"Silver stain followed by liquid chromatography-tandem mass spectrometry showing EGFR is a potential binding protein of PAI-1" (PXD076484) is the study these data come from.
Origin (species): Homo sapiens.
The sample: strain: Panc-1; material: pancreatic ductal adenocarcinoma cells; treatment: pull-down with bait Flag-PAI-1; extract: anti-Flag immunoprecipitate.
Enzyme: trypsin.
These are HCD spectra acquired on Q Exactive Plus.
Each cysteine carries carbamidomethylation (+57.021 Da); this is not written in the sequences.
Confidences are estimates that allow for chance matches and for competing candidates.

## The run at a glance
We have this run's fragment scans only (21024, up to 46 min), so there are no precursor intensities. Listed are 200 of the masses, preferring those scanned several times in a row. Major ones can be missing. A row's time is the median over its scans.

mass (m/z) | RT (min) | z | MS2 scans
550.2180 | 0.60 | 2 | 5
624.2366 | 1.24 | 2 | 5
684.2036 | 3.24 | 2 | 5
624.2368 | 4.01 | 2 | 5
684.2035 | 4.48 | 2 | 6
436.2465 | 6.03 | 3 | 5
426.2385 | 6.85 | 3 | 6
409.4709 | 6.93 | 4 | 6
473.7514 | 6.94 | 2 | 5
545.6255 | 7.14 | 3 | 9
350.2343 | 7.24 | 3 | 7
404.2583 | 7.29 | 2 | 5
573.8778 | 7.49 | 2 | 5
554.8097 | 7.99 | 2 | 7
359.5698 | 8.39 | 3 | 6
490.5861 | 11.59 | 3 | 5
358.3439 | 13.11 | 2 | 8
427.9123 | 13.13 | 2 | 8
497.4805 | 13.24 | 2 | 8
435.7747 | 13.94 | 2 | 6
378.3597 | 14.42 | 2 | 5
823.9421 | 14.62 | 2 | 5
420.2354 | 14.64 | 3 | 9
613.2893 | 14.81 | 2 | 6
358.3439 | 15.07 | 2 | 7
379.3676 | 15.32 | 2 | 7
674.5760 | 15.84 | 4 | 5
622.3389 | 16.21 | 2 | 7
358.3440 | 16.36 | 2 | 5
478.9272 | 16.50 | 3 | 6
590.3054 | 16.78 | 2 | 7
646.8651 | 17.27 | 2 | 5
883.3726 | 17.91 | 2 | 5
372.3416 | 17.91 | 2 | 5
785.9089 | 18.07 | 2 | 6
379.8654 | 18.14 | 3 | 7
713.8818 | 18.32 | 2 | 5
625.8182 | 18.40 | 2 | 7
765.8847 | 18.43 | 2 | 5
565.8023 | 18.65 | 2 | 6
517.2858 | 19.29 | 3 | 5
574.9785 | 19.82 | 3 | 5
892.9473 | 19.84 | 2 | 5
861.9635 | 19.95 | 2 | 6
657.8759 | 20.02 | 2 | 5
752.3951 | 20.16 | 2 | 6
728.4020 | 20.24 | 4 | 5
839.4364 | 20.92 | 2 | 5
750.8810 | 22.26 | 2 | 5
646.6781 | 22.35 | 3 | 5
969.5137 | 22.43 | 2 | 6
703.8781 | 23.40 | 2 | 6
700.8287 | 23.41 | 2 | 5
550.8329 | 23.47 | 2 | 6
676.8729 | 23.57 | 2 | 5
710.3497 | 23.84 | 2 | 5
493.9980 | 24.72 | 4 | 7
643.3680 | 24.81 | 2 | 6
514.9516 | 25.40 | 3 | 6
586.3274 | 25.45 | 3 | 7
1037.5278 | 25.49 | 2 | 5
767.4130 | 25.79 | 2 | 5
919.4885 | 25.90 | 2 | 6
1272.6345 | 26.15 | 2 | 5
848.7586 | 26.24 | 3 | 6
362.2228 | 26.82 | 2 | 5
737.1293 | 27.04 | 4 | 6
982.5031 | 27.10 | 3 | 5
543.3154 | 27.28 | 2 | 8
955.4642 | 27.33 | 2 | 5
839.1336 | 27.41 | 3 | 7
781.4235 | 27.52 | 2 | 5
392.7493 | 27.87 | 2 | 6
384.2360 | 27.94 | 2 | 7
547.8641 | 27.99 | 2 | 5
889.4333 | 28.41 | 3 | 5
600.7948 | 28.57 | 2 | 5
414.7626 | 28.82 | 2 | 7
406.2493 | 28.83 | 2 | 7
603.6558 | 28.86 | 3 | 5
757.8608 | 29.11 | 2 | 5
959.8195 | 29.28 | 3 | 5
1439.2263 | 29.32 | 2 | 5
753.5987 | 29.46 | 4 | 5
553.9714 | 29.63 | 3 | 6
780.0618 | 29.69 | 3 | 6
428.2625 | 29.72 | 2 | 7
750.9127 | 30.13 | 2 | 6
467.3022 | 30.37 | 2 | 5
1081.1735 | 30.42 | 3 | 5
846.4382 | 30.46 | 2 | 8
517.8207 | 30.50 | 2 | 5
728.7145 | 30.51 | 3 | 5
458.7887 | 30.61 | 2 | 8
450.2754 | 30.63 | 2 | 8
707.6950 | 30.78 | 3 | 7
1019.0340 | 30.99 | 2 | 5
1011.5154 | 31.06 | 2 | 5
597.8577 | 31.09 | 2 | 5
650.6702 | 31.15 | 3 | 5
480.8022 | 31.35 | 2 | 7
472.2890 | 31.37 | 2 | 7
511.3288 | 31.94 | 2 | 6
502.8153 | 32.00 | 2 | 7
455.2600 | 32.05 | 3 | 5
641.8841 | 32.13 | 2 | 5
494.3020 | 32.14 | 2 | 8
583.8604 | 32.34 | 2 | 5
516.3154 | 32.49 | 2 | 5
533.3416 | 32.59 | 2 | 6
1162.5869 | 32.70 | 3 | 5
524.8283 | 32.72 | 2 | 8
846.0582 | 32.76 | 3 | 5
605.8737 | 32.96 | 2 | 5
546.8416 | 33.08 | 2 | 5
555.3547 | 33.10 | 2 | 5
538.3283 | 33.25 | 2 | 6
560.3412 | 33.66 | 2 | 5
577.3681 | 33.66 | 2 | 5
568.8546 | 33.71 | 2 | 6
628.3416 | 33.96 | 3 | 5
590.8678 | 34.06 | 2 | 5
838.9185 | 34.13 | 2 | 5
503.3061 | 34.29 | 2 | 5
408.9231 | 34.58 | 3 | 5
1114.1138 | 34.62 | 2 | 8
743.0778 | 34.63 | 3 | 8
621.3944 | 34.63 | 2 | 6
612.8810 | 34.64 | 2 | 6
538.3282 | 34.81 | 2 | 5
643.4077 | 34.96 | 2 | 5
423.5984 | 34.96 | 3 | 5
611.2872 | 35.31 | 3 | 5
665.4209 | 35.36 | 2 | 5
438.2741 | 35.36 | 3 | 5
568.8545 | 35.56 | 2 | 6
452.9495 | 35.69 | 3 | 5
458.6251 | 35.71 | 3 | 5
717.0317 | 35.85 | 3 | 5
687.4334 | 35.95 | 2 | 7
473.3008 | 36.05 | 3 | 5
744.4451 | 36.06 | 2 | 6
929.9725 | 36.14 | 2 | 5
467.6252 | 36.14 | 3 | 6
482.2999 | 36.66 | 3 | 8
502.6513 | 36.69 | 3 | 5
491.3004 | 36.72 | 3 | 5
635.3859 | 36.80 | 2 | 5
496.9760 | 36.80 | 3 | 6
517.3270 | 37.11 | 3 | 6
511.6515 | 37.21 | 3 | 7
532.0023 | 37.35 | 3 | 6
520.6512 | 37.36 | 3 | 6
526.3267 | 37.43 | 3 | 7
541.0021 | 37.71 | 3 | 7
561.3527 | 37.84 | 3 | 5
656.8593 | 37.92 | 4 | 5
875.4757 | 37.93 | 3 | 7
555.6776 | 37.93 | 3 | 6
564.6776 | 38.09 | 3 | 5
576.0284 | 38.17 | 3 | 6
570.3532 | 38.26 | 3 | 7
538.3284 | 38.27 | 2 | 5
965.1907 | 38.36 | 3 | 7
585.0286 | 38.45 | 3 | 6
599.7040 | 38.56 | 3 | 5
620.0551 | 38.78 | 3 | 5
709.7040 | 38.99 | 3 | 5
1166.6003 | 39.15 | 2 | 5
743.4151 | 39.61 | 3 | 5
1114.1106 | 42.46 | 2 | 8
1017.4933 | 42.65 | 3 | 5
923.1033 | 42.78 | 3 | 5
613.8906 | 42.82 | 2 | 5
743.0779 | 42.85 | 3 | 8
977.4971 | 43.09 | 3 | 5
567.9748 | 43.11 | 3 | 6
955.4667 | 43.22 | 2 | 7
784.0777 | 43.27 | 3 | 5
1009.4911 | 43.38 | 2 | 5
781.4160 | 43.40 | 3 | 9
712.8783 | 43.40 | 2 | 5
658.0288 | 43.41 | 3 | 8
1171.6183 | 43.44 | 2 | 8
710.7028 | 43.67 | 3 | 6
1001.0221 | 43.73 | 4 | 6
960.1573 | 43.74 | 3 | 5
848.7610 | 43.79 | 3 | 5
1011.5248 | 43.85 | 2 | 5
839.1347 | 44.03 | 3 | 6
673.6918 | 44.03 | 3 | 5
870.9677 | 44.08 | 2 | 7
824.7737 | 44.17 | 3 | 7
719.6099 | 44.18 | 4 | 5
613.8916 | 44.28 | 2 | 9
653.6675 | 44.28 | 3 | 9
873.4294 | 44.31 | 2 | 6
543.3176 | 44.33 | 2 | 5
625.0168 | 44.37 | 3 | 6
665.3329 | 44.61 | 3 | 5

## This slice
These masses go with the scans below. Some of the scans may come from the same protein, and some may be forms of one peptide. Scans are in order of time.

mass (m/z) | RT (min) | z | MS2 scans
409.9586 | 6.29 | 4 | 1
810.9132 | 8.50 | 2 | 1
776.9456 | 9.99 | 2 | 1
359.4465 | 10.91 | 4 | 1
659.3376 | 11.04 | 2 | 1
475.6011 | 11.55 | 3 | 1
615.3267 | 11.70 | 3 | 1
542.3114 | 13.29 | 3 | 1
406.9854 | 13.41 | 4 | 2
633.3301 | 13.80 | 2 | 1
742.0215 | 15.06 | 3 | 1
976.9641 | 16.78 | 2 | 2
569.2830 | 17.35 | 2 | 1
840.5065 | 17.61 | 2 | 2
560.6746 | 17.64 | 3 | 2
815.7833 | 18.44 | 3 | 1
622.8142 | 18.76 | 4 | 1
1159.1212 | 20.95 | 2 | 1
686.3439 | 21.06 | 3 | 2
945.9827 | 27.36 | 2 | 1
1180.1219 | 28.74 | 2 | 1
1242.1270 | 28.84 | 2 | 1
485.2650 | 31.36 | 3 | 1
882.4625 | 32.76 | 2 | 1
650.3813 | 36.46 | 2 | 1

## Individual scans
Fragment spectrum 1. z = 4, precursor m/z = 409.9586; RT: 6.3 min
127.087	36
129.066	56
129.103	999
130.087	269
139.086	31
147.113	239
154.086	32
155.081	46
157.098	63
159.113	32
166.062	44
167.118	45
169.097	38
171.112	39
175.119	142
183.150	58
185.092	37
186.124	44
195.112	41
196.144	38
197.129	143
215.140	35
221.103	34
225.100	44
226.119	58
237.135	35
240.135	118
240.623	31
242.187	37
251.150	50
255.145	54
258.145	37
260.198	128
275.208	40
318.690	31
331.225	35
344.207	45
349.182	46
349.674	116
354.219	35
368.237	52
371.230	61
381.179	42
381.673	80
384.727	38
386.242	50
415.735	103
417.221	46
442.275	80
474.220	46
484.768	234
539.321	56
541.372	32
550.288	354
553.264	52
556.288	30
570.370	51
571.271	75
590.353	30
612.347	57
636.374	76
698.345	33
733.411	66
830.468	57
Peptide call: QLM(+15.99)HSGHPSEKEIK
ID confidence: 90%
From: Spectrin beta chain, non-erythrocytic 1 (SPTBN1, Q01082)
Annotation: [(129.103, "y1-H2O"), (130.087, "y1-NH3"), (147.113, "y1"), (242.187, "y2-H2O"), (260.198, "y2"), (349.674, "y12(4+)"), (371.230, "y3-H2O"), (415.735, "y7(2+)"), (556.288, "y10(2+)"), (698.345, "y12(2+)"), (733.411, "y6"), (830.468, "y7")]

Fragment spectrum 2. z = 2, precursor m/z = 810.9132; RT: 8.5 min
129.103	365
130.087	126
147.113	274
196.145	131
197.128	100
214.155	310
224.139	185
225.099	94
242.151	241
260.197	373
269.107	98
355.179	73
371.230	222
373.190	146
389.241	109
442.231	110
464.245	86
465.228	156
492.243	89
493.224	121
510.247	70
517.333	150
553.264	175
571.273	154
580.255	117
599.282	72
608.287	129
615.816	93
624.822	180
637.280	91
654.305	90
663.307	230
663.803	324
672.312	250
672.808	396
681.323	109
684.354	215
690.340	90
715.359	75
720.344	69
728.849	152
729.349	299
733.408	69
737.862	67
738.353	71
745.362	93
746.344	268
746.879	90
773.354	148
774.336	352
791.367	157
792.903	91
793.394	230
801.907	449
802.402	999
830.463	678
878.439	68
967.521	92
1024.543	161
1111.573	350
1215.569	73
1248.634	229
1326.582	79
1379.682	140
Against scan 1, the neutral mass is about 15.99 Da lighter. Shared peaks include scan 1's y1, y2, y6 and y7. Shifted by that mass, divided by the ion's charge: scan 1's y12(2+) to 690.340.
Peptide call: QLMHSGHPSEKEIK
ID confidence: 99%
From: Spectrin beta chain, non-erythrocytic 1 (SPTBN1, Q01082)
Annotation: [(129.103, "y1-H2O"), (130.087, "y1-NH3"), (147.113, "y1"), (214.155, "a2"), (224.139, "b2-H2O"), (225.099, "HS internal"), (242.151, "b2"), (260.197, "y2"), (269.107, "MH internal"), (355.179, "b3-H2O"), (371.230, "y3-H2O"), (373.190, "b3"), (389.241, "y3"), (442.231, "PSEK internal"), (492.243, "b4-H2O"), (493.224, "b4-NH3"), (510.247, "b4"), (517.333, "y4"), (571.273, "PSEKE internal"), (580.255, "b5-NH3"), (608.287, "b11-NH3(2+)"), (615.816, "y11-H2O(2+)"), (624.822, "y11(2+)"), (637.280, "b6-NH3"), (654.305, "b6"), (672.312, "b12-H2O(2+)"), (672.808, "b12-NH3(2+)"), (681.323, "b12(2+)"), (684.354, "PSEKEI internal"), (690.340, "y12(2+)"), (728.849, "b13-H2O(2+)"), (729.349, "b13-NH3(2+)"), (733.408, "y6"), (737.862, "b13(2+)"), (746.879, "y13(2+)"), (773.354, "b7-H2O"), (774.336, "b7-NH3"), (791.367, "b7"), (801.907, "precursor-H2O(2+)"), (802.402, "precursor-NH3(2+)"), (830.463, "y7"), (967.521, "y8"), (1024.543, "y9"), (1111.573, "y10"), (1215.569, "b11-NH3"), (1248.634, "y11"), (1379.682, "y12")]

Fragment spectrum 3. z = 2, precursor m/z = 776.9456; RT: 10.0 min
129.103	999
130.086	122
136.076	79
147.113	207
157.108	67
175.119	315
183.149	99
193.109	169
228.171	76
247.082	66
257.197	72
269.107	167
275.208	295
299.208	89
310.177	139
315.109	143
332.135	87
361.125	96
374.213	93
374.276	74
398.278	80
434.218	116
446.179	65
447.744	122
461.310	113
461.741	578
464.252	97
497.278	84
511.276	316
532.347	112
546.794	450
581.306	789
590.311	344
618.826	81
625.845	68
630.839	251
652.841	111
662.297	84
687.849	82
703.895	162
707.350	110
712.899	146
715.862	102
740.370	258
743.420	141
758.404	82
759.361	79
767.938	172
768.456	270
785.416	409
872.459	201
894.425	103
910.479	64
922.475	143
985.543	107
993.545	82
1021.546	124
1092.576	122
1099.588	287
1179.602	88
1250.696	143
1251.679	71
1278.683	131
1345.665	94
Peptide call: RLAISEDHVASVKK
ID confidence: 99%
From: Echinoderm microtubule-associated protein-like 4 (EML4, Q9HC35)
Annotation: [(129.103, "y1-H2O"), (130.086, "y1-NH3"), (147.113, "y1"), (228.171, "VK internal"), (257.197, "y2-H2O"), (275.208, "y2"), (374.276, "y3"), (461.310, "y4"), (461.741, "b8(2+)"), (511.276, "b9(2+)"), (532.347, "y5"), (546.794, "b10(2+)"), (581.306, "b11-H2O(2+)"), (590.311, "b11(2+)"), (630.839, "b12-H2O(2+)"), (703.895, "b13(2+)"), (767.938, "precursor-H2O(2+)"), (785.416, "b7"), (922.475, "b8"), (993.545, "a9"), (1021.546, "b9"), (1092.576, "b10"), (1250.696, "a12"), (1278.683, "b12")]

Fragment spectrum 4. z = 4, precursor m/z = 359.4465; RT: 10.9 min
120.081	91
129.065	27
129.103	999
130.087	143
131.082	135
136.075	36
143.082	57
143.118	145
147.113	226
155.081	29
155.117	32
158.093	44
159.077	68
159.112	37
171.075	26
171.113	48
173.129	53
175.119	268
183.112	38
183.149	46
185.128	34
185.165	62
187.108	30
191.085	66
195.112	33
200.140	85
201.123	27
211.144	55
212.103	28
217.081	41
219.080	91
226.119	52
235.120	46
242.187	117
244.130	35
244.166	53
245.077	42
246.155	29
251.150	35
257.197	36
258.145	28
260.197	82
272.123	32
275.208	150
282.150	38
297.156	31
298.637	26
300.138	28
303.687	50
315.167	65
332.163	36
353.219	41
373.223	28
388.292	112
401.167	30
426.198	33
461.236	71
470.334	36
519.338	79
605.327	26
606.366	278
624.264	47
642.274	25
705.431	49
Peptide call: AKDEQSAVSMLKK
ID confidence: 99%
From: Spectrin beta chain, non-erythrocytic 1 (SPTBN1, Q01082)
Annotation: [(129.103, "y1-H2O"), (130.087, "y1-NH3"), (147.113, "y1"), (183.112, "b2-NH3"), (200.140, "b2"), (257.197, "y2-H2O"), (258.145, "SAV internal"), (275.208, "y2"), (297.156, "b3-H2O"), (303.687, "y5(2+)"), (315.167, "b3"), (332.163, "SML internal"), (353.219, "y6(2+)"), (388.292, "y3"), (426.198, "b4-H2O"), (519.338, "y4"), (606.366, "y5"), (642.274, "b6-NH3"), (705.431, "y6")]

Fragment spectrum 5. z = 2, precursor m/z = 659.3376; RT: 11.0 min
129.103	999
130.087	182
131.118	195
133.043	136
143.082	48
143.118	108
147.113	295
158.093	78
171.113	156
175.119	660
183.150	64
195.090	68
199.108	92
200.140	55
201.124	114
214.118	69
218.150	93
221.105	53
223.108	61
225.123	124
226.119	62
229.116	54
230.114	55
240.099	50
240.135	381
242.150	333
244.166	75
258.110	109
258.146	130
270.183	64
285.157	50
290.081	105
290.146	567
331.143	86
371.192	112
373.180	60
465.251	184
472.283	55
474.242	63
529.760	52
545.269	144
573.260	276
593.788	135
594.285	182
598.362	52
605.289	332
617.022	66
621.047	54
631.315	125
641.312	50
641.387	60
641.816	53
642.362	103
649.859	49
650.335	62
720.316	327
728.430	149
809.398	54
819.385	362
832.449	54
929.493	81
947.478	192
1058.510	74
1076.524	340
Peptide call: IQEKVDSIDDR
ID confidence: 99%
From: Spectrin beta chain, non-erythrocytic 1 (SPTBN1, Q01082)
Annotation: [(158.093, "y1-NH3"), (175.119, "y1"), (201.124, "SI internal"), (225.123, "b2-NH3"), (229.116, "ID internal"), (230.114, "QE-CO internal"), (240.099, "QE-H2O internal"), (240.135, "EK-H2O internal"), (242.150, "b2"), (258.110, "QE internal"), (258.146, "EK internal"), (290.146, "y2"), (371.192, "b3"), (474.242, "y8(2+)"), (529.760, "y9-H2O(2+)"), (593.788, "y10-H2O(2+)"), (594.285, "y10-NH3(2+)"), (598.362, "b5"), (605.289, "y5"), (650.335, "precursor-H2O(2+)"), (720.316, "y6"), (819.385, "y7"), (947.478, "y8"), (1058.510, "y9-H2O"), (1076.524, "y9")]

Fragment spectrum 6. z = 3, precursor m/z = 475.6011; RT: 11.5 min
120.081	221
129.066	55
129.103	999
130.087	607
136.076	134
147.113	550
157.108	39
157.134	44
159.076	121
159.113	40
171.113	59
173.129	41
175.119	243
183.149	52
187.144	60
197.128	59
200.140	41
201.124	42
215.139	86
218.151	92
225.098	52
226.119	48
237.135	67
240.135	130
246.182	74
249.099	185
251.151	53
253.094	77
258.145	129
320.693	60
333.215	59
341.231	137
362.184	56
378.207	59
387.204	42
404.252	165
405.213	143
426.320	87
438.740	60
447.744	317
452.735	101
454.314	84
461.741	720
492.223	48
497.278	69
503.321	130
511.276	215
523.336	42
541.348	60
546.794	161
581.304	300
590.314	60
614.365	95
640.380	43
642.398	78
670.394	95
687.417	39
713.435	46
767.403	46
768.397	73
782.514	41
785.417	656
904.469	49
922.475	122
Compared with scan 3, this peptide measures about 128.10 Da lighter. The peaks in common include scan 3's b7, b8, b8(2+), b9(2+), b10(2+), b11(2+) and y1. Shifted by that mass: that scan's y3 to 246.182 (y2 here), y4 to 333.215 (y3 here), y5 to 404.252 (y4 here).
Peptide call: RLAISEDHVASVK
ID confidence: 99%
From: Echinoderm microtubule-associated protein-like 4 (EML4, Q9HC35)
Annotation: [(129.103, "y1-H2O"), (130.087, "y1-NH3"), (147.113, "y1"), (159.076, "AS internal"), (171.113, "VA internal"), (173.129, "IS-CO internal"), (201.124, "IS internal"), (225.098, "DH-CO internal"), (237.135, "HV internal"), (240.135, "VAS-H2O internal"), (246.182, "y2"), (253.094, "DH internal"), (258.145, "VAS internal"), (320.693, "y6(2+)"), (333.215, "y3"), (341.231, "b3"), (378.207, "y7(2+)"), (404.252, "y4"), (426.320, "a4"), (452.735, "b8-H2O(2+)"), (454.314, "b4"), (461.741, "b8(2+)"), (503.321, "y5"), (511.276, "b9(2+)"), (523.336, "b5-H2O"), (541.348, "b5"), (546.794, "b10(2+)"), (581.304, "b11-H2O(2+)"), (590.314, "b11(2+)"), (640.380, "y6"), (642.398, "a6"), (670.394, "b6"), (767.403, "b7-H2O"), (768.397, "b7-NH3"), (785.417, "b7"), (904.469, "b8-H2O"), (922.475, "b8")]

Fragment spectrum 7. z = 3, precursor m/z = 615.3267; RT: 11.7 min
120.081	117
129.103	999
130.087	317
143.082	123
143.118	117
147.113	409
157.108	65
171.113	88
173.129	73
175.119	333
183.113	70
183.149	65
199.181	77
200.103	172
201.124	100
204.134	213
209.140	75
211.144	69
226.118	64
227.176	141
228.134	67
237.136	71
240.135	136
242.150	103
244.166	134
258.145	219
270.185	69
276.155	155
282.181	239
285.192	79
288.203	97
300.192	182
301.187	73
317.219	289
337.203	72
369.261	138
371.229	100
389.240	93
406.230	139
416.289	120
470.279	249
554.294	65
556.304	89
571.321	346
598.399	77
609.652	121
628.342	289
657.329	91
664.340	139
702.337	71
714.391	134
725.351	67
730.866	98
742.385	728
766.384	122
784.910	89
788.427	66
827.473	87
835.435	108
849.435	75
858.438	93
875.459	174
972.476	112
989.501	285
Peptide call: RLVSDGNINSDRIQEK
ID confidence: 99%
From: Spectrin beta chain, non-erythrocytic 1 (SPTBN1, Q01082)
Annotation: [(129.103, "y1-H2O"), (130.087, "y1-NH3"), (147.113, "y1"), (228.134, "NI internal"), (242.150, "IQ internal"), (258.145, "y2-H2O"), (276.155, "y2"), (282.181, "LVS-H2O internal"), (300.192, "LVS internal"), (337.203, "y5(2+)"), (369.261, "b3"), (554.294, "b5-NH3"), (571.321, "b5"), (609.652, "precursor-NH3(3+)"), (628.342, "b6"), (664.340, "b12(2+)"), (714.391, "a7"), (725.351, "b7-NH3"), (742.385, "b7"), (784.910, "b14(2+)"), (788.427, "y6"), (835.435, "y15-H2O(2+)"), (849.435, "b15(2+)"), (858.438, "y7-NH3"), (875.459, "y7"), (972.476, "y8-NH3"), (989.501, "y8")]

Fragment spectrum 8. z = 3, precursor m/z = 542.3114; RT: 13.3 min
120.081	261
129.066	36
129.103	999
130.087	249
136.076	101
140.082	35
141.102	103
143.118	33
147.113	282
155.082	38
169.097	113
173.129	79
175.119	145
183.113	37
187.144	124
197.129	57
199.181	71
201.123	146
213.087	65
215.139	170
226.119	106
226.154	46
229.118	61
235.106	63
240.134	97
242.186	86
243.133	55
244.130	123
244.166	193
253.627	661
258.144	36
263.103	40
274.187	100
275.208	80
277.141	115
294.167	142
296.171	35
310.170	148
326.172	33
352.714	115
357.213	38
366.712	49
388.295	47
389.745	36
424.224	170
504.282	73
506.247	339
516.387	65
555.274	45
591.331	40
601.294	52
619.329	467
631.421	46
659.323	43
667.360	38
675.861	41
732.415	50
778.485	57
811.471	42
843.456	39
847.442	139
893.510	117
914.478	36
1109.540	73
Peptide call: HRPDLIDFDKLKK
ID confidence: 99%
From: Spectrin beta chain, non-erythrocytic 1 (SPTBN1, Q01082)
Annotation: [(120.081, "imm(F)"), (129.103, "y1-H2O"), (130.087, "y1-NH3"), (147.113, "y1"), (201.123, "DL-CO internal"), (213.087, "PD internal"), (229.118, "DL internal"), (235.106, "DF-CO internal"), (242.186, "KL internal"), (244.130, "DK internal"), (253.627, "b4(2+)"), (263.103, "DF internal"), (275.208, "y2"), (277.141, "b2-NH3"), (294.167, "b2"), (310.170, "b5(2+)"), (326.172, "PDL internal"), (357.213, "DKL internal"), (366.712, "b6(2+)"), (388.295, "y3"), (389.745, "y6(2+)"), (424.224, "b7(2+)"), (504.282, "FDKL internal"), (506.247, "b4"), (516.387, "y4"), (555.274, "b9(2+)"), (619.329, "b5"), (675.861, "b11(2+)"), (732.415, "b6"), (778.485, "y6"), (847.442, "b7"), (893.510, "y7"), (1109.540, "b9")]

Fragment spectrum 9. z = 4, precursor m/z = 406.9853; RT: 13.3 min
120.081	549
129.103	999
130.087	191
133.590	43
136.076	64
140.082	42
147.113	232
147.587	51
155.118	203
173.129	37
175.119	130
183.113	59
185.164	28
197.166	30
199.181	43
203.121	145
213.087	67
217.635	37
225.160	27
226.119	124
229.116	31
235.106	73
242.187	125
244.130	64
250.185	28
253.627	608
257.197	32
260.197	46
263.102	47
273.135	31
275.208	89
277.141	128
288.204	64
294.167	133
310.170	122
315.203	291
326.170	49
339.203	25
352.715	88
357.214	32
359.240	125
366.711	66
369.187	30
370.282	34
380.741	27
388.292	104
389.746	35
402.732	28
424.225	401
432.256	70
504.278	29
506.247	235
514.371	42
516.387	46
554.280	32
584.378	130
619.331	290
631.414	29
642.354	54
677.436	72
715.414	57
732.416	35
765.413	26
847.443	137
The same neutral mass as scan 8, in a different charge state and at about the same time. The peaks in common include that scan's b6(2+), b7, b7(2+), y1, y2, y3, y4 and y6(2+).
Peptide call: HRPDLIDFDKLKK
ID confidence: 99%
From: Spectrin beta chain, non-erythrocytic 1 (SPTBN1, Q01082)
Annotation: [(120.081, "imm(F)"), (129.103, "y1-H2O"), (130.087, "y1-NH3"), (147.113, "y1"), (147.587, "b2(2+)"), (213.087, "PD internal"), (229.116, "DL internal"), (235.106, "DF-CO internal"), (242.187, "KL internal"), (244.130, "DK internal"), (250.185, "y4-NH3(2+)"), (253.627, "b4(2+)"), (257.197, "y2-H2O"), (263.102, "DF internal"), (275.208, "y2"), (277.141, "b2-NH3"), (294.167, "b2"), (310.170, "b5(2+)"), (326.170, "PDL internal"), (357.214, "DKL internal"), (366.711, "b6(2+)"), (369.187, "RPD internal"), (370.282, "y3-H2O"), (380.741, "y6-H2O(2+)"), (388.292, "y3"), (389.746, "y6(2+)"), (402.732, "precursor-NH3(4+)"), (424.225, "b7(2+)"), (506.247, "b4"), (516.387, "y4"), (554.280, "PDLID internal"), (619.331, "b5"), (631.414, "y5"), (732.416, "b6"), (847.443, "b7")]

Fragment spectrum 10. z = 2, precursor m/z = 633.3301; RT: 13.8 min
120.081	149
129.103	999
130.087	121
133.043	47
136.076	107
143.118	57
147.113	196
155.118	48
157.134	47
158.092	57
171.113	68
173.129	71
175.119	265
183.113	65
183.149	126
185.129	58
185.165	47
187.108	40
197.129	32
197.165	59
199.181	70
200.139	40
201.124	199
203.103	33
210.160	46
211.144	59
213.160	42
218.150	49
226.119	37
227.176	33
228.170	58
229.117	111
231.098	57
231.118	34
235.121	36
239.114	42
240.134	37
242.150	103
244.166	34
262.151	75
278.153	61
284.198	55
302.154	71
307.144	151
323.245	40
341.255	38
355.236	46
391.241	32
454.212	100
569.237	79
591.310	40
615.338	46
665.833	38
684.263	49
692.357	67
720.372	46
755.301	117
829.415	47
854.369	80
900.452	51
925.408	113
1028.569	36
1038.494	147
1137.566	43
Peptide call: KVIAVADDFCK
ID confidence: 99%
From: Echinoderm microtubule-associated protein-like 4 (EML4, Q9HC35)
Annotation: [(120.081, "imm(F)"), (129.103, "y1-H2O"), (130.087, "y1-NH3"), (133.043, "imm(C(cam))"), (147.113, "y1"), (210.160, "b2-H2O"), (211.144, "b2-NH3"), (228.170, "b2"), (242.150, "AVA internal"), (284.198, "VIA internal"), (307.144, "y2"), (323.245, "b3-H2O"), (341.255, "b3"), (355.236, "IAVA internal"), (454.212, "y3"), (569.237, "y4"), (684.263, "y5"), (755.301, "y6"), (854.369, "y7"), (925.408, "y8"), (1038.494, "y9"), (1137.566, "y10")]
Likely interfering peptide: EVIIAKDEVAHTVTESR, charge 3, m/z 633.01; its peaks: y1 175.119, b2 229.117, y2 262.151, y5 591.310, y6 692.357, y7 829.415, y8 900.452

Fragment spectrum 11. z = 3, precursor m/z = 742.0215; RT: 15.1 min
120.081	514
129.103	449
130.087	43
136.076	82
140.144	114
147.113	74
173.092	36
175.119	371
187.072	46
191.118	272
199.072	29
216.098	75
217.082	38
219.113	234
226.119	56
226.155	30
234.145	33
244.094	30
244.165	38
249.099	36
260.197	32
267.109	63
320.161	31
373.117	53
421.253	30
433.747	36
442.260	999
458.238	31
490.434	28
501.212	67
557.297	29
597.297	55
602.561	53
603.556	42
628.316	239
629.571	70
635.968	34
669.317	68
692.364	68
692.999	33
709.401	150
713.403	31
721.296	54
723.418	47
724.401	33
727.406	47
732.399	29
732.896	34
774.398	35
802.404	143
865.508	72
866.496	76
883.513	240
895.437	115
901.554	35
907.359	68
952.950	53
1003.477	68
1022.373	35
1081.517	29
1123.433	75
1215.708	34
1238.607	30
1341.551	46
Peptide call: FATDGEGYKPCDPQVIRDR
ID confidence: 90%
From: Spectrin beta chain, non-erythrocytic 1 (SPTBN1, Q01082)
Annotation: [(120.081, "imm(F)"), (136.076, "imm(Y)"), (173.092, "AT internal"), (175.119, "y1"), (187.072, "GE internal"), (191.118, "a2"), (199.072, "TD-H2O internal"), (217.082, "TD internal"), (219.113, "b2"), (226.119, "PQ internal"), (226.155, "KP internal"), (244.094, "GEG internal"), (320.161, "b3"), (373.117, "PCD internal"), (433.747, "y7-NH3(2+)"), (442.260, "y7(2+)"), (501.212, "KPCD internal"), (628.316, "y10(2+)"), (669.317, "y17(3+)"), (692.364, "y11(2+)"), (692.999, "y18(3+)"), (709.401, "PQVIRD internal"), (802.404, "y13(2+)"), (865.508, "y7-H2O"), (883.513, "y7"), (895.437, "y15(2+)"), (952.950, "y16(2+)"), (1003.477, "y17(2+)"), (1238.607, "y10-NH3"), (1341.551, "b12")]

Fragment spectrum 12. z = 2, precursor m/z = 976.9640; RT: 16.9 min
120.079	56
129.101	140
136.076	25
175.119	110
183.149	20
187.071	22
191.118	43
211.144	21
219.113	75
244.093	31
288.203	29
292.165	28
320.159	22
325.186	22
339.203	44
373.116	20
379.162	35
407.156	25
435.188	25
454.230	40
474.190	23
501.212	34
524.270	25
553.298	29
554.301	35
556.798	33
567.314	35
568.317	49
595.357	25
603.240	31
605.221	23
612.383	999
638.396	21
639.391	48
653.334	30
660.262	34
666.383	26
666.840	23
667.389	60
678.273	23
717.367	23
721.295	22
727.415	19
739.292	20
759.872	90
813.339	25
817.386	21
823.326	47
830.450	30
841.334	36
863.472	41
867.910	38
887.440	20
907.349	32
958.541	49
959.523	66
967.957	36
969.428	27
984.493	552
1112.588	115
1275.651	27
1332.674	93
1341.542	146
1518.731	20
Relative to scan 11, this peptide measures about 271.13 Da lighter. Recurring here: scan 11's b2, b3, b12 and y1. Moved by the same mass, divided by the ion's charge: scan 11's y7 to 612.383 (y5 here), y11(2+) to 556.798 (y9(2+) here), y13(2+) to 666.840 (y11(2+) here), y15(2+) to 759.872 (y13(2+) here), y16(2+) to 817.386 (y14(2+) here).
Peptide call: FATDGEGYKPCDPQVIR
ID confidence: 99%
From: Spectrin beta chain, non-erythrocytic 1 (SPTBN1, Q01082)
Annotation: [(120.079, "imm(F)"), (136.076, "imm(Y)"), (175.119, "y1"), (187.071, "GE internal"), (191.118, "a2"), (219.113, "b2"), (244.093, "GEG internal"), (288.203, "y2"), (292.165, "a3"), (320.159, "b3"), (325.186, "PQV internal"), (373.116, "PCD internal"), (407.156, "GEGY internal"), (435.188, "b4"), (501.212, "KPCD internal"), (556.798, "y9(2+)"), (595.357, "y5-NH3"), (603.240, "b6-H2O"), (612.383, "y5"), (660.262, "b7-H2O"), (666.840, "y11(2+)"), (678.273, "b7"), (727.415, "y6"), (759.872, "y13(2+)"), (813.339, "a8"), (817.386, "y14(2+)"), (823.326, "b8-H2O"), (841.334, "b8"), (867.910, "y15(2+)"), (887.440, "y7"), (967.957, "precursor-H2O(2+)"), (969.428, "b9"), (984.493, "y8"), (1112.588, "y9"), (1275.651, "y10"), (1332.674, "y11"), (1341.542, "b12"), (1518.731, "y13")]

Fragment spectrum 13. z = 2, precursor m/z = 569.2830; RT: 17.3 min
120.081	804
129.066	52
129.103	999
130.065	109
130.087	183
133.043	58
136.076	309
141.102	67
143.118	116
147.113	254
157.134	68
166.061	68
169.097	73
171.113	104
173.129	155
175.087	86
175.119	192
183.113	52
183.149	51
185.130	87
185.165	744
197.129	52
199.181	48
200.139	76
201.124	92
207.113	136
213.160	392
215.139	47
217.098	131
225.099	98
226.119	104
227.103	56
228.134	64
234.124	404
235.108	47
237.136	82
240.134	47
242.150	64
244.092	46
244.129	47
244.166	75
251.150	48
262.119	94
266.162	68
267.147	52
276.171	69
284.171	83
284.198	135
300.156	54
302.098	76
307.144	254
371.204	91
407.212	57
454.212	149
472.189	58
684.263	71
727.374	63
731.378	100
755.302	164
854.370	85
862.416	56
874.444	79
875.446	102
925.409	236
Relative to scan 10, the neutral mass is about 128.09 Da lighter. The peaks in common include scan 10's y1, y2, y3, y5, y6, y7 and y8. Moved by the same mass: that scan's b3 to 213.160 (b2 here).
Peptide call: VIAVADDFCK
ID confidence: 99%
From: Echinoderm microtubule-associated protein-like 4 (EML4, Q9HC35)
Annotation: [(120.081, "imm(F)"), (129.103, "y1-H2O"), (130.087, "y1-NH3"), (133.043, "imm(C(cam))"), (147.113, "y1"), (185.165, "a2"), (213.160, "b2"), (242.150, "AVA internal"), (284.198, "b3"), (302.098, "ADD internal"), (307.144, "y2"), (454.212, "y3"), (684.263, "y5"), (755.302, "y6"), (854.370, "y7"), (925.409, "y8")]

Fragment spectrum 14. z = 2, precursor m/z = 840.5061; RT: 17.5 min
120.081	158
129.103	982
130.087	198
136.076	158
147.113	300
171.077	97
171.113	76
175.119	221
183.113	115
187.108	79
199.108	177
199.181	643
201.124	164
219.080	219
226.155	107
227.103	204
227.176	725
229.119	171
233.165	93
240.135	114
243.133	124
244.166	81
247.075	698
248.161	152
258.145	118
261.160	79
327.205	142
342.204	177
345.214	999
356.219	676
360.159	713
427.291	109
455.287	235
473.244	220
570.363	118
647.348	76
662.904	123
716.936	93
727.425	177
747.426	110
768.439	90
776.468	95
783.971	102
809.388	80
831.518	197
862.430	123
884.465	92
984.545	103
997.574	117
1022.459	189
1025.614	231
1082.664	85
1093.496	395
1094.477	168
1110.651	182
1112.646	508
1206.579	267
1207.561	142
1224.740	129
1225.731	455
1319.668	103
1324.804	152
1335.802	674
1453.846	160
Peptide call: LLEVLSGERLPKPTK
ID confidence: 99%
From: Spectrin beta chain, non-erythrocytic 1 (SPTBN1, Q01082)
Annotation: [(129.103, "y1-H2O"), (130.087, "y1-NH3"), (147.113, "y1"), (171.113, "PT-CO internal"), (183.113, "LS-H2O internal"), (199.108, "PT internal"), (199.181, "a2"), (201.124, "LS internal"), (226.155, "PK internal"), (227.176, "b2"), (229.119, "EV internal"), (240.135, "LSG-H2O internal"), (243.133, "LE internal"), (248.161, "y2"), (258.145, "LSG internal"), (327.205, "y3-H2O"), (342.204, "LEV internal"), (345.214, "y3"), (356.219, "b3"), (427.291, "a4"), (455.287, "b4"), (570.363, "y5"), (662.904, "y12(2+)"), (716.936, "b13(2+)"), (727.425, "y13(2+)"), (783.971, "y14(2+)"), (997.574, "b9"), (1025.614, "y9"), (1082.664, "a10"), (1110.651, "b10"), (1112.646, "y10"), (1225.731, "y11"), (1324.804, "y12"), (1335.802, "b12"), (1453.846, "y13")]

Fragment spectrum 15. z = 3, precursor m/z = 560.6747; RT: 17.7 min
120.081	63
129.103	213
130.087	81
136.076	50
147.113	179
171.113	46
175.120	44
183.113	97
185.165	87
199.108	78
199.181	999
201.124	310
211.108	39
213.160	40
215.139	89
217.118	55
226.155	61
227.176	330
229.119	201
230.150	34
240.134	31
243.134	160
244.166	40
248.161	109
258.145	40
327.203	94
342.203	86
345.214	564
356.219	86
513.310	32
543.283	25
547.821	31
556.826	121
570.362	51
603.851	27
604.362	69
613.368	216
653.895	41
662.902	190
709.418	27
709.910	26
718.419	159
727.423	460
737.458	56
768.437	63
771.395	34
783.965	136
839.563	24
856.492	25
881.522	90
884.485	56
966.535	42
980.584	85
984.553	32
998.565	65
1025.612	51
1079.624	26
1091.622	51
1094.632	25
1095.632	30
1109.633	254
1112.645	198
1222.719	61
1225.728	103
Same neutral mass as scan 14, at another charge and at about the same time. The peaks in common include scan 14's y3, y5, y9, y10, y11, y12(2+), y13(2+) and y14(2+).
Peptide call: LLEVLSGERLPKPTK
ID confidence: 99%
From: Spectrin beta chain, non-erythrocytic 1 (SPTBN1, Q01082)
Annotation: [(129.103, "y1-H2O"), (130.087, "y1-NH3"), (147.113, "y1"), (171.113, "PT-CO internal"), (183.113, "LS-H2O internal"), (185.165, "VL-CO internal"), (199.108, "PT internal"), (199.181, "a2"), (201.124, "LS internal"), (211.108, "EV-H2O internal"), (213.160, "VL internal"), (215.139, "LE-CO internal"), (226.155, "PK internal"), (227.176, "b2"), (229.119, "EV internal"), (230.150, "y2-H2O"), (240.134, "LSG-H2O internal"), (243.134, "LE internal"), (248.161, "y2"), (258.145, "LSG internal"), (327.203, "y3-H2O"), (342.203, "LEV internal"), (345.214, "y3"), (356.219, "b3"), (513.310, "y9(2+)"), (547.821, "y10-H2O(2+)"), (556.826, "y10(2+)"), (570.362, "y5"), (604.362, "b11(2+)"), (613.368, "y11(2+)"), (653.895, "y12-H2O(2+)"), (662.902, "y12(2+)"), (718.419, "y13-H2O(2+)"), (727.423, "y13(2+)"), (783.965, "y14(2+)"), (1025.612, "y9"), (1094.632, "y10-H2O"), (1095.632, "y10-H2O iso1"), (1112.645, "y10"), (1225.728, "y11")]

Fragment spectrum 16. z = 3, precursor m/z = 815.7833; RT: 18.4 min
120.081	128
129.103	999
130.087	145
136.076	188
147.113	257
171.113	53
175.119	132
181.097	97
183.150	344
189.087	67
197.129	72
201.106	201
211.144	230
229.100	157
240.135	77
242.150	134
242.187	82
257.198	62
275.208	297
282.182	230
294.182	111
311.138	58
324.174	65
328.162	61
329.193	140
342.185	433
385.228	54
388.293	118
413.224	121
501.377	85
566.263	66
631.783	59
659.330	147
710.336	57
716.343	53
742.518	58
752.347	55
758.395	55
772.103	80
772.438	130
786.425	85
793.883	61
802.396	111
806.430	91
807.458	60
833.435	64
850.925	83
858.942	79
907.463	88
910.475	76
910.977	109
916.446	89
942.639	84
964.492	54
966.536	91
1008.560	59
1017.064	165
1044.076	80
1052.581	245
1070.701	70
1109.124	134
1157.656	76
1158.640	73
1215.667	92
Peptide call: MPLATSTDHGHNLQTVQLLIKK
ID confidence: 99%
From: Spectrin beta chain, non-erythrocytic 1 (SPTBN1, Q01082)
Annotation: [(129.103, "y1-H2O"), (130.087, "y1-NH3"), (147.113, "y1"), (201.106, "a2"), (229.100, "b2"), (257.198, "y2-H2O"), (275.208, "y2"), (282.182, "PLA internal"), (324.174, "b3-H2O"), (342.185, "b3"), (385.228, "a4"), (388.293, "y3"), (413.224, "b4"), (501.377, "y4"), (631.783, "b12(2+)"), (742.518, "y6"), (752.347, "b14(2+)"), (772.103, "y21(3+)"), (772.438, "y21(3+) iso1"), (793.883, "b15-H2O(2+)"), (916.446, "b17(2+)"), (942.639, "y8"), (966.536, "y17(2+)"), (1008.560, "y18-NH3(2+)"), (1017.064, "y18(2+)"), (1044.076, "y19-NH3(2+)"), (1052.581, "y19(2+)"), (1070.701, "y9"), (1109.124, "y20(2+)"), (1157.656, "y21(2+)")]

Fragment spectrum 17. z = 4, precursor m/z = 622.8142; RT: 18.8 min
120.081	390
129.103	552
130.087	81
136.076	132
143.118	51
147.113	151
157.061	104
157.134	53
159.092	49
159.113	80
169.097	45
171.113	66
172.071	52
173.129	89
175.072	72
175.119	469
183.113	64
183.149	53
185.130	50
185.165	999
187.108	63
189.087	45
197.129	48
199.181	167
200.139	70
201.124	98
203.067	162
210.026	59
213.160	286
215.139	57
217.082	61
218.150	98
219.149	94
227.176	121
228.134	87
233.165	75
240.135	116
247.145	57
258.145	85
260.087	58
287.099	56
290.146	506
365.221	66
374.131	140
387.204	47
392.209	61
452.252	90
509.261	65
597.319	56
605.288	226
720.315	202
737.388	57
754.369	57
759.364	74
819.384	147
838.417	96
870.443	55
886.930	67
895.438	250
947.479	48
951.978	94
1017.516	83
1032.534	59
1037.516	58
Compared with scan 5, the neutral mass is about 1170.57 Da heavier. Shared peaks include that scan's y1, y2, y5, y6, y7 and y8.
Peptide call: LVSDGNINSDRIQEKVDSIDDR
ID confidence: 99%
From: Spectrin beta chain, non-erythrocytic 1 (SPTBN1, Q01082)
Annotation: [(159.113, "VS-CO internal"), (169.097, "VS-H2O internal"), (172.071, "GN internal"), (173.129, "SI-CO internal"), (175.072, "SD-CO internal"), (175.119, "y1"), (183.113, "SI-H2O internal"), (185.165, "a2"), (187.108, "VS internal"), (200.139, "NI-CO internal"), (201.124, "SI internal"), (203.067, "SD internal"), (213.160, "b2"), (228.134, "NI internal"), (240.135, "EK-H2O internal"), (258.145, "EK internal"), (260.087, "SDG internal"), (287.099, "DGN internal"), (290.146, "y2"), (374.131, "SDGN internal"), (605.288, "y5"), (720.315, "y6"), (737.388, "y12(2+)"), (759.364, "y20(3+)"), (819.384, "y7"), (838.417, "y14(2+)"), (886.930, "y15-NH3(2+)"), (895.438, "y15(2+)"), (947.479, "y8"), (951.978, "y16(2+)"), (1037.516, "y18(2+)")]

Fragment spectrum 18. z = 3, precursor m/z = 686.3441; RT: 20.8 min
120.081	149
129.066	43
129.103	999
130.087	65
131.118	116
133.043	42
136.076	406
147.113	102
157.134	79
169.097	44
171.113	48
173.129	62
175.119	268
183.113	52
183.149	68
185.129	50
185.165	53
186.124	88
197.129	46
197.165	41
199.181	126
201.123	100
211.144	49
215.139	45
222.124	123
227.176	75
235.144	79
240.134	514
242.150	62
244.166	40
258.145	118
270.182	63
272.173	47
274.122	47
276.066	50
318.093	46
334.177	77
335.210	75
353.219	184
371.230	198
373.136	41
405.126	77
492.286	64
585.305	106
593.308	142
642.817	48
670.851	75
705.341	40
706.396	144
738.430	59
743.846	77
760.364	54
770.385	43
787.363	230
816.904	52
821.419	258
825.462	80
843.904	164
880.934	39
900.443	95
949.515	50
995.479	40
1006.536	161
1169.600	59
Peptide call: EKILSSDDYGKDLTSVMR
ID confidence: 99%
From: Spectrin beta chain, non-erythrocytic 1 (SPTBN1, Q01082)
Annotation: [(136.076, "imm(Y)"), (173.129, "LS-CO internal"), (175.119, "y1"), (183.113, "LS-H2O internal"), (186.124, "GK internal"), (197.129, "LT-H2O internal"), (199.181, "IL-CO internal"), (201.123, "LS internal"), (215.139, "LT internal"), (227.176, "IL internal"), (240.134, "b2-H2O"), (258.145, "b2"), (318.093, "SDD internal"), (353.219, "b3-H2O"), (371.230, "b3"), (405.126, "SSDD internal"), (585.305, "y10(2+)"), (593.308, "y5"), (642.817, "y11(2+)"), (706.396, "y6"), (743.846, "y13(2+)"), (787.363, "y14(2+)"), (821.419, "y7"), (843.904, "y15(2+)"), (900.443, "y16(2+)"), (949.515, "y8"), (1006.536, "y9"), (1169.600, "y10")]

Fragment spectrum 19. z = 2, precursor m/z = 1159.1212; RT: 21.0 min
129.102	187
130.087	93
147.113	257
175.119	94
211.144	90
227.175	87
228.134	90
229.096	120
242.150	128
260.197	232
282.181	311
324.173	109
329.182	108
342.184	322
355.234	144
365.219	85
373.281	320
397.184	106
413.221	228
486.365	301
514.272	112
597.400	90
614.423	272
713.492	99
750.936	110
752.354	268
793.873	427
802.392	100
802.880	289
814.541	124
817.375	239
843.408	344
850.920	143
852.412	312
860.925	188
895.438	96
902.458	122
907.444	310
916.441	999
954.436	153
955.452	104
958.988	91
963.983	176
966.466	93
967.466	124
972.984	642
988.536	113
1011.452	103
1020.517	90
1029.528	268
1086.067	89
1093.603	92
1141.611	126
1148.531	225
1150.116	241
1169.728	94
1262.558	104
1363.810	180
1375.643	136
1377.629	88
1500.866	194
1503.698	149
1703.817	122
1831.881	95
Against scan 16, the neutral mass is about 128.10 Da lighter. Shared peaks include that scan's b3, b4, b14(2+), b17(2+) and y1. Shifted by that mass, divided by the ion's charge: scan 16's y3 to 260.197 (y2 here), y4 to 373.281 (y3 here), y6 to 614.423 (y5 here), y8 to 814.541 (y7 here), y19(2+) to 988.536 (y18(2+) here).
Peptide call: MPLATSTDHGHNLQTVQLLIK
ID confidence: 99%
From: Spectrin beta chain, non-erythrocytic 1 (SPTBN1, Q01082)
Annotation: [(129.102, "y1-H2O"), (130.087, "y1-NH3"), (147.113, "y1"), (211.144, "PL internal"), (227.175, "LL internal"), (228.134, "NL internal"), (242.150, "LQ internal"), (260.197, "y2"), (282.181, "PLA internal"), (324.173, "b3-H2O"), (329.182, "QTV internal"), (342.184, "b3"), (355.234, "QLL internal"), (373.281, "y3"), (413.221, "b4"), (486.365, "y4"), (514.272, "b5"), (597.400, "y5-NH3"), (614.423, "y5"), (713.492, "y6"), (750.936, "y13(2+)"), (752.354, "b14(2+)"), (793.873, "b15-H2O(2+)"), (802.880, "b15(2+)"), (814.541, "y7"), (817.375, "b8"), (843.408, "b16-H2O(2+)"), (852.412, "b16(2+)"), (907.444, "b17-H2O(2+)"), (916.441, "b17(2+)"), (954.436, "b9"), (963.983, "b18-H2O(2+)"), (972.984, "b18(2+)"), (988.536, "y18(2+)"), (1011.452, "b10"), (1020.517, "b19-H2O(2+)"), (1029.528, "b19(2+)"), (1086.067, "b20(2+)"), (1093.603, "y20(2+)"), (1150.116, "precursor-H2O(2+)"), (1169.728, "y10"), (1262.558, "b12"), (1363.810, "y12"), (1375.643, "b13"), (1500.866, "y13"), (1503.698, "b14"), (1703.817, "b16"), (1831.881, "b17")]

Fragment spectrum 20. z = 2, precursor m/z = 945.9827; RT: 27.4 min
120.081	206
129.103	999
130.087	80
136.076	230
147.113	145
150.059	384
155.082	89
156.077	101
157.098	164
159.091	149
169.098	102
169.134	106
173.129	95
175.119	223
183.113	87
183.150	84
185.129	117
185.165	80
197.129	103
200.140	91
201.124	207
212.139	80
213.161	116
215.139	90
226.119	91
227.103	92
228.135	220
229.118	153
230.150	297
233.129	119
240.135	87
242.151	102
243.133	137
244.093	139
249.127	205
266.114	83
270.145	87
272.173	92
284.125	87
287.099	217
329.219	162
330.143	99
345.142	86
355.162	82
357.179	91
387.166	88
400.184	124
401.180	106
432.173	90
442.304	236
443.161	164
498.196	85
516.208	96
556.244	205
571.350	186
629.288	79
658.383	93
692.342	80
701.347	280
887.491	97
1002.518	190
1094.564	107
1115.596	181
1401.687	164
Peptide call: TKVIESTQDLGNDLAGVM
ID confidence: 99%
From: Spectrin beta chain, non-erythrocytic 1 (SPTBN1, Q01082)
Annotation: [(150.059, "y1"), (212.139, "b2-H2O"), (228.135, "AGV internal"), (230.150, "b2"), (242.151, "LAG internal"), (249.127, "y2"), (287.099, "GND internal"), (329.219, "b3"), (345.142, "TQD internal"), (357.179, "QDL internal"), (400.184, "DLGN internal"), (432.173, "STQD internal"), (442.304, "b4"), (571.350, "b5"), (658.383, "b6"), (692.342, "b13-H2O(2+)"), (701.347, "b13(2+)"), (887.491, "b8"), (1002.518, "b9"), (1115.596, "b10"), (1401.687, "b13")]

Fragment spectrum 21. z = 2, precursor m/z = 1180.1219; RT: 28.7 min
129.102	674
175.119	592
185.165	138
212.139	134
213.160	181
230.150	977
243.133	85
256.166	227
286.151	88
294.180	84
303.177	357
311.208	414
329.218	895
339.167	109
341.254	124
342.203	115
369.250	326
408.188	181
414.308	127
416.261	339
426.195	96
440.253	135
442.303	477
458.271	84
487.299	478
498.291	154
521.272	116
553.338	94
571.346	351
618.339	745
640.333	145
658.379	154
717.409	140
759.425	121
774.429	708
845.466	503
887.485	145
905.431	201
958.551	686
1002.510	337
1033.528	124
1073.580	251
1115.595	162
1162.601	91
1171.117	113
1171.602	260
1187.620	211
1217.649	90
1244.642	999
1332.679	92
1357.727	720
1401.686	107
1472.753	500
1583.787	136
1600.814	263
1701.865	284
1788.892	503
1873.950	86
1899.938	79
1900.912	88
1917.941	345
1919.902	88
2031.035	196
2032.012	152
Against scan 20, the neutral mass is about 468.28 Da heavier. Recurring here: that scan's b3, b4, b5, b6, b8, b9, b10 and b13. Shifted by that mass: that scan's y1 to 618.339 (y5 here), y2 to 717.409 (y6 here).
Peptide call: TKVIESTQDLGNDLAGVMALQR
ID confidence: 99%
From: Spectrin beta chain, non-erythrocytic 1 (SPTBN1, Q01082)
Annotation: [(175.119, "y1"), (185.165, "VI-CO internal"), (212.139, "b2-H2O"), (213.160, "VI internal"), (230.150, "b2"), (243.133, "IE internal"), (286.151, "y2-NH3"), (303.177, "y2"), (311.208, "b3-H2O"), (329.218, "b3"), (341.254, "KVI internal"), (342.203, "VIE internal"), (414.308, "a4"), (416.261, "y3"), (442.303, "b4"), (487.299, "y4"), (553.338, "b5-H2O"), (571.346, "b5"), (618.339, "y5"), (658.379, "b6"), (717.409, "y6"), (759.425, "b7"), (774.429, "y7"), (845.466, "y8"), (887.485, "b8"), (958.551, "y9"), (1002.510, "b9"), (1073.580, "y10"), (1115.595, "b10"), (1171.117, "precursor-H2O(2+)"), (1171.602, "precursor-NH3(2+)"), (1187.620, "y11"), (1244.642, "y12"), (1357.727, "y13"), (1401.686, "b13"), (1472.753, "y14"), (1583.787, "y15-NH3"), (1600.814, "y15"), (1701.865, "y16"), (1788.892, "y17"), (1899.938, "y18-H2O"), (1900.912, "y18-NH3"), (1917.941, "y18"), (2031.035, "y19")]

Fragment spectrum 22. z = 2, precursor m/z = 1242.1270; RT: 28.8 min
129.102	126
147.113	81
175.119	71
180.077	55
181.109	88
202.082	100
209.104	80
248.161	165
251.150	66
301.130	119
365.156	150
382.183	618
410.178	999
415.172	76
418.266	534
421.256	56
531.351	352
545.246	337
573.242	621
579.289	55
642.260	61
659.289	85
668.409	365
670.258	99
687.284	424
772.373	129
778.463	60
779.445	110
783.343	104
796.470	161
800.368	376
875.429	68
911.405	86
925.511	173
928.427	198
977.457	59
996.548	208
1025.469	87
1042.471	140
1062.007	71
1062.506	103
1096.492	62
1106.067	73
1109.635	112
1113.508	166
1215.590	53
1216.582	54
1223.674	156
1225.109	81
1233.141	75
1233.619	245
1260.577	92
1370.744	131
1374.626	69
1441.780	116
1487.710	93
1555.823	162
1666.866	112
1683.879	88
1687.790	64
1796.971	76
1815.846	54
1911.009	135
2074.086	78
Peptide call: SNAHYNLQNAFNLAEQHLGLTK
ID confidence: 99%
From: Spectrin beta chain, non-erythrocytic 1 (SPTBN1, Q01082)
Annotation: [(129.102, "y1-H2O"), (147.113, "y1"), (181.109, "AH-CO internal"), (202.082, "b2"), (209.104, "AH internal"), (248.161, "y2"), (251.150, "HL internal"), (301.130, "HY internal"), (382.183, "a4"), (410.178, "b4"), (415.172, "HYN internal"), (418.266, "y4"), (421.256, "HLGL internal"), (531.351, "y5"), (545.246, "a5"), (573.242, "b5"), (659.289, "a6"), (668.409, "y6"), (670.258, "b6-NH3"), (687.284, "b6"), (772.373, "a7"), (778.463, "y7-H2O"), (779.445, "y7-NH3"), (783.343, "b7-NH3"), (796.470, "y7"), (800.368, "b7"), (911.405, "b8-NH3"), (925.511, "y8"), (928.427, "b8"), (996.548, "y9"), (1042.471, "b9"), (1062.007, "b19(2+)"), (1062.506, "b19(2+) iso1"), (1106.067, "y19(2+)"), (1109.635, "y10"), (1113.508, "b10"), (1223.674, "y11"), (1233.619, "precursor-NH3(2+)"), (1260.577, "b11"), (1370.744, "y12"), (1374.626, "b12"), (1441.780, "y13"), (1487.710, "b13"), (1555.823, "y14"), (1666.866, "y15-NH3"), (1683.879, "y15"), (1687.790, "b15"), (1796.971, "y16"), (1815.846, "b16"), (1911.009, "y17"), (2074.086, "y18")]

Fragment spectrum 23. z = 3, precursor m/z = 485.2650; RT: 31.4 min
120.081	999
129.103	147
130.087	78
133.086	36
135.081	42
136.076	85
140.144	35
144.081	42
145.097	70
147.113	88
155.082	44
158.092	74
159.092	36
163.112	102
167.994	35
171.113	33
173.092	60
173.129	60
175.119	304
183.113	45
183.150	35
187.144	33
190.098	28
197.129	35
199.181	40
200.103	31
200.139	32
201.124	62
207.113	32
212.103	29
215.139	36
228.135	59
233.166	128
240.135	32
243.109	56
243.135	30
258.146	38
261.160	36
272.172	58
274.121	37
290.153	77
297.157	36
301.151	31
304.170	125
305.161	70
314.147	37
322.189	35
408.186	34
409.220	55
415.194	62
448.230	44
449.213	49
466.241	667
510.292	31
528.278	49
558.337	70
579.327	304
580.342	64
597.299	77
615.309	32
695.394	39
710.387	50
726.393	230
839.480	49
Peptide call: TAQNLSIFLGSFR
ID confidence: 99%
From: Protein diaphanous homolog 1 (DIAPH1, O60610)
Annotation: [(120.081, "imm(F)"), (145.097, "a2"), (155.082, "b2-H2O"), (158.092, "y1-NH3"), (171.113, "LG internal"), (173.092, "b2"), (173.129, "LS-CO internal"), (175.119, "y1"), (183.113, "LS-H2O internal"), (200.103, "AQ internal"), (200.139, "NL-CO internal"), (201.124, "LS internal"), (228.135, "NL internal"), (233.166, "IF-CO internal"), (240.135, "LGS-H2O internal"), (243.109, "QN internal"), (258.146, "LGS internal"), (261.160, "IF internal"), (301.151, "b3"), (305.161, "y2-NH3"), (314.147, "AQN internal"), (322.189, "y2"), (409.220, "y3"), (415.194, "b4"), (448.230, "y4-H2O"), (449.213, "y4-NH3"), (466.241, "y4"), (528.278, "b5"), (579.327, "y5"), (597.299, "b6-H2O"), (615.309, "b6"), (710.387, "b7-H2O"), (726.393, "y6"), (839.480, "y7")]

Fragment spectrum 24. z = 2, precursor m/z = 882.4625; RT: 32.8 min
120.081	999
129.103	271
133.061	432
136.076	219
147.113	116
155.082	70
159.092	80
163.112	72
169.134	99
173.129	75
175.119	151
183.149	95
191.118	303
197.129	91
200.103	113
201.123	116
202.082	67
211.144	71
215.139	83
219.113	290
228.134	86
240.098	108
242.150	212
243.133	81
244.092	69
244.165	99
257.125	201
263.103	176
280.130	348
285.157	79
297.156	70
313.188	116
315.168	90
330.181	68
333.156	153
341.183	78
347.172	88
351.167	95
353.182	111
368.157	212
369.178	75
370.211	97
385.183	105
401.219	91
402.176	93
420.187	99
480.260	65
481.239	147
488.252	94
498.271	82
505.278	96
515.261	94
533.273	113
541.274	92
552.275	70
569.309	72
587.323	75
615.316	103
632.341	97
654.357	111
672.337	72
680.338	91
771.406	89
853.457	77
Peptide call: FANSLVGVQQQLQAFN
ID confidence: 99%
From: Spectrin beta chain, non-erythrocytic 1 (SPTBN1, Q01082)
Annotation: [(120.081, "imm(F)"), (133.061, "y1"), (173.129, "SL-CO internal"), (191.118, "a2"), (200.103, "QA internal"), (201.123, "SL internal"), (202.082, "NS internal"), (219.113, "b2"), (228.134, "VQ internal"), (242.150, "QL internal"), (257.125, "QQ internal"), (263.103, "y2-NH3"), (280.130, "y2"), (285.157, "GVQ internal"), (297.156, "NSL-H2O internal"), (313.188, "LQA internal"), (315.168, "NSL internal"), (333.156, "b3"), (347.172, "QAF internal"), (351.167, "y3"), (370.211, "QQL internal"), (385.183, "QQQ internal"), (402.176, "b4-H2O"), (420.187, "b4"), (498.271, "QQQL internal"), (505.278, "a5"), (515.261, "b5-H2O"), (533.273, "b5"), (615.316, "b6-NH3"), (632.341, "b6"), (672.337, "b7-NH3"), (771.406, "b8-NH3")]

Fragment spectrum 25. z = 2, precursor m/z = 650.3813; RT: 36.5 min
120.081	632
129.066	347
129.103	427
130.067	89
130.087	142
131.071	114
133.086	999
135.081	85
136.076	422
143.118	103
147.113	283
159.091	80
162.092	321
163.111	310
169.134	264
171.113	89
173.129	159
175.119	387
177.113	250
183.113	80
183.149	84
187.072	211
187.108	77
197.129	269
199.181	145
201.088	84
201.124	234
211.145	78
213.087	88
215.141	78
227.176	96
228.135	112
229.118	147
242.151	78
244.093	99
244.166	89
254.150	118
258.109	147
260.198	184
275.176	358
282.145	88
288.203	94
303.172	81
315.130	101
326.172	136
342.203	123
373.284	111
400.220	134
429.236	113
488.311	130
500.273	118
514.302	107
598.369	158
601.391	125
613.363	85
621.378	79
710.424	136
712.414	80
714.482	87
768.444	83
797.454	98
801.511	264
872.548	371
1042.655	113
Peptide call: GAEGLASLLDILK
ID confidence: 99%
From: Protein diaphanous homolog 1 (DIAPH1, O60610)
Annotation: [(129.066, "b2"), (129.103, "y1-H2O"), (130.087, "y1-NH3"), (147.113, "y1"), (242.151, "GLA internal"), (258.109, "b3"), (260.198, "y2"), (315.130, "b4"), (342.203, "LLD internal"), (373.284, "y3"), (429.236, "SLLD internal"), (488.311, "y4"), (601.391, "y5"), (613.363, "y12-NH3(2+)"), (714.482, "y6"), (801.511, "y7"), (872.548, "y8"), (1042.655, "y10")]

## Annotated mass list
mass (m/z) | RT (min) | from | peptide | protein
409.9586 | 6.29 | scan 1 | QLM(+15.99)HSGHPSEKEIK | SPTBN1
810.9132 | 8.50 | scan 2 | QLMHSGHPSEKEIK | SPTBN1
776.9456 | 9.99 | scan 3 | RLAISEDHVASVKK | EML4
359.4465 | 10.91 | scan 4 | AKDEQSAVSMLKK | SPTBN1
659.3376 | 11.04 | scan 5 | IQEKVDSIDDR | SPTBN1
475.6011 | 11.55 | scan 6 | RLAISEDHVASVK | EML4
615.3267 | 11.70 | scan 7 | RLVSDGNINSDRIQEK | SPTBN1
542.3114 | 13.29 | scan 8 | HRPDLIDFDKLKK | SPTBN1
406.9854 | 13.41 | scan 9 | HRPDLIDFDKLKK | SPTBN1
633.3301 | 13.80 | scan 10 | KVIAVADDFCK | EML4
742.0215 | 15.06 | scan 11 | FATDGEGYKPCDPQVIRDR | SPTBN1
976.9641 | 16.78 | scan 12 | FATDGEGYKPCDPQVIR | SPTBN1
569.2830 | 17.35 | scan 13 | VIAVADDFCK | EML4
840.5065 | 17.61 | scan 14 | LLEVLSGERLPKPTK | SPTBN1
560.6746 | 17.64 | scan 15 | LLEVLSGERLPKPTK | SPTBN1
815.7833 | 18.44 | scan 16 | MPLATSTDHGHNLQTVQLLIKK | SPTBN1
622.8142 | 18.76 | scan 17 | LVSDGNINSDRIQEKVDSIDDR | SPTBN1
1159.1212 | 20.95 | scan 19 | MPLATSTDHGHNLQTVQLLIK | SPTBN1
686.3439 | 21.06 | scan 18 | EKILSSDDYGKDLTSVMR | SPTBN1
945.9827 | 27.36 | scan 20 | TKVIESTQDLGNDLAGVM | SPTBN1
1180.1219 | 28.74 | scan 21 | TKVIESTQDLGNDLAGVMALQR | SPTBN1
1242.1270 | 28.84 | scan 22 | SNAHYNLQNAFNLAEQHLGLTK | SPTBN1
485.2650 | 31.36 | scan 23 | TAQNLSIFLGSFR | DIAPH1
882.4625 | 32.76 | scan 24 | FANSLVGVQQQLQAFN | SPTBN1
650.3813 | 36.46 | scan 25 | GAEGLASLLDILK | DIAPH1

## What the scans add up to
- Scans 1, 2, 4, 5, 7, 8, 9, 11, 12, 14, 15, 16, 17, 18, 19, 20, 21, 22 and 24: 16 peptides of Spectrin beta chain, non-erythrocytic 1 (SPTBN1, Q01082). These scans cover residues 91-105, 215-249, 330-345, 594-612, 658-675, 914-927, 975-996, 1234-1256, 1505-1526 and 1621-1633 of its 2364 residues.
- Scans 3, 6, 10 and 13: 4 peptides of Echinoderm microtubule-associated protein-like 4 (EML4, Q9HC35). These scans cover residues 51-64 and 802-812 of its 981 residues.
- Scans 23 and 25: 2 peptides of Protein diaphanous homolog 1 (DIAPH1, O60610). These scans cover residues 184-196 and 856-868 of its 1272 residues.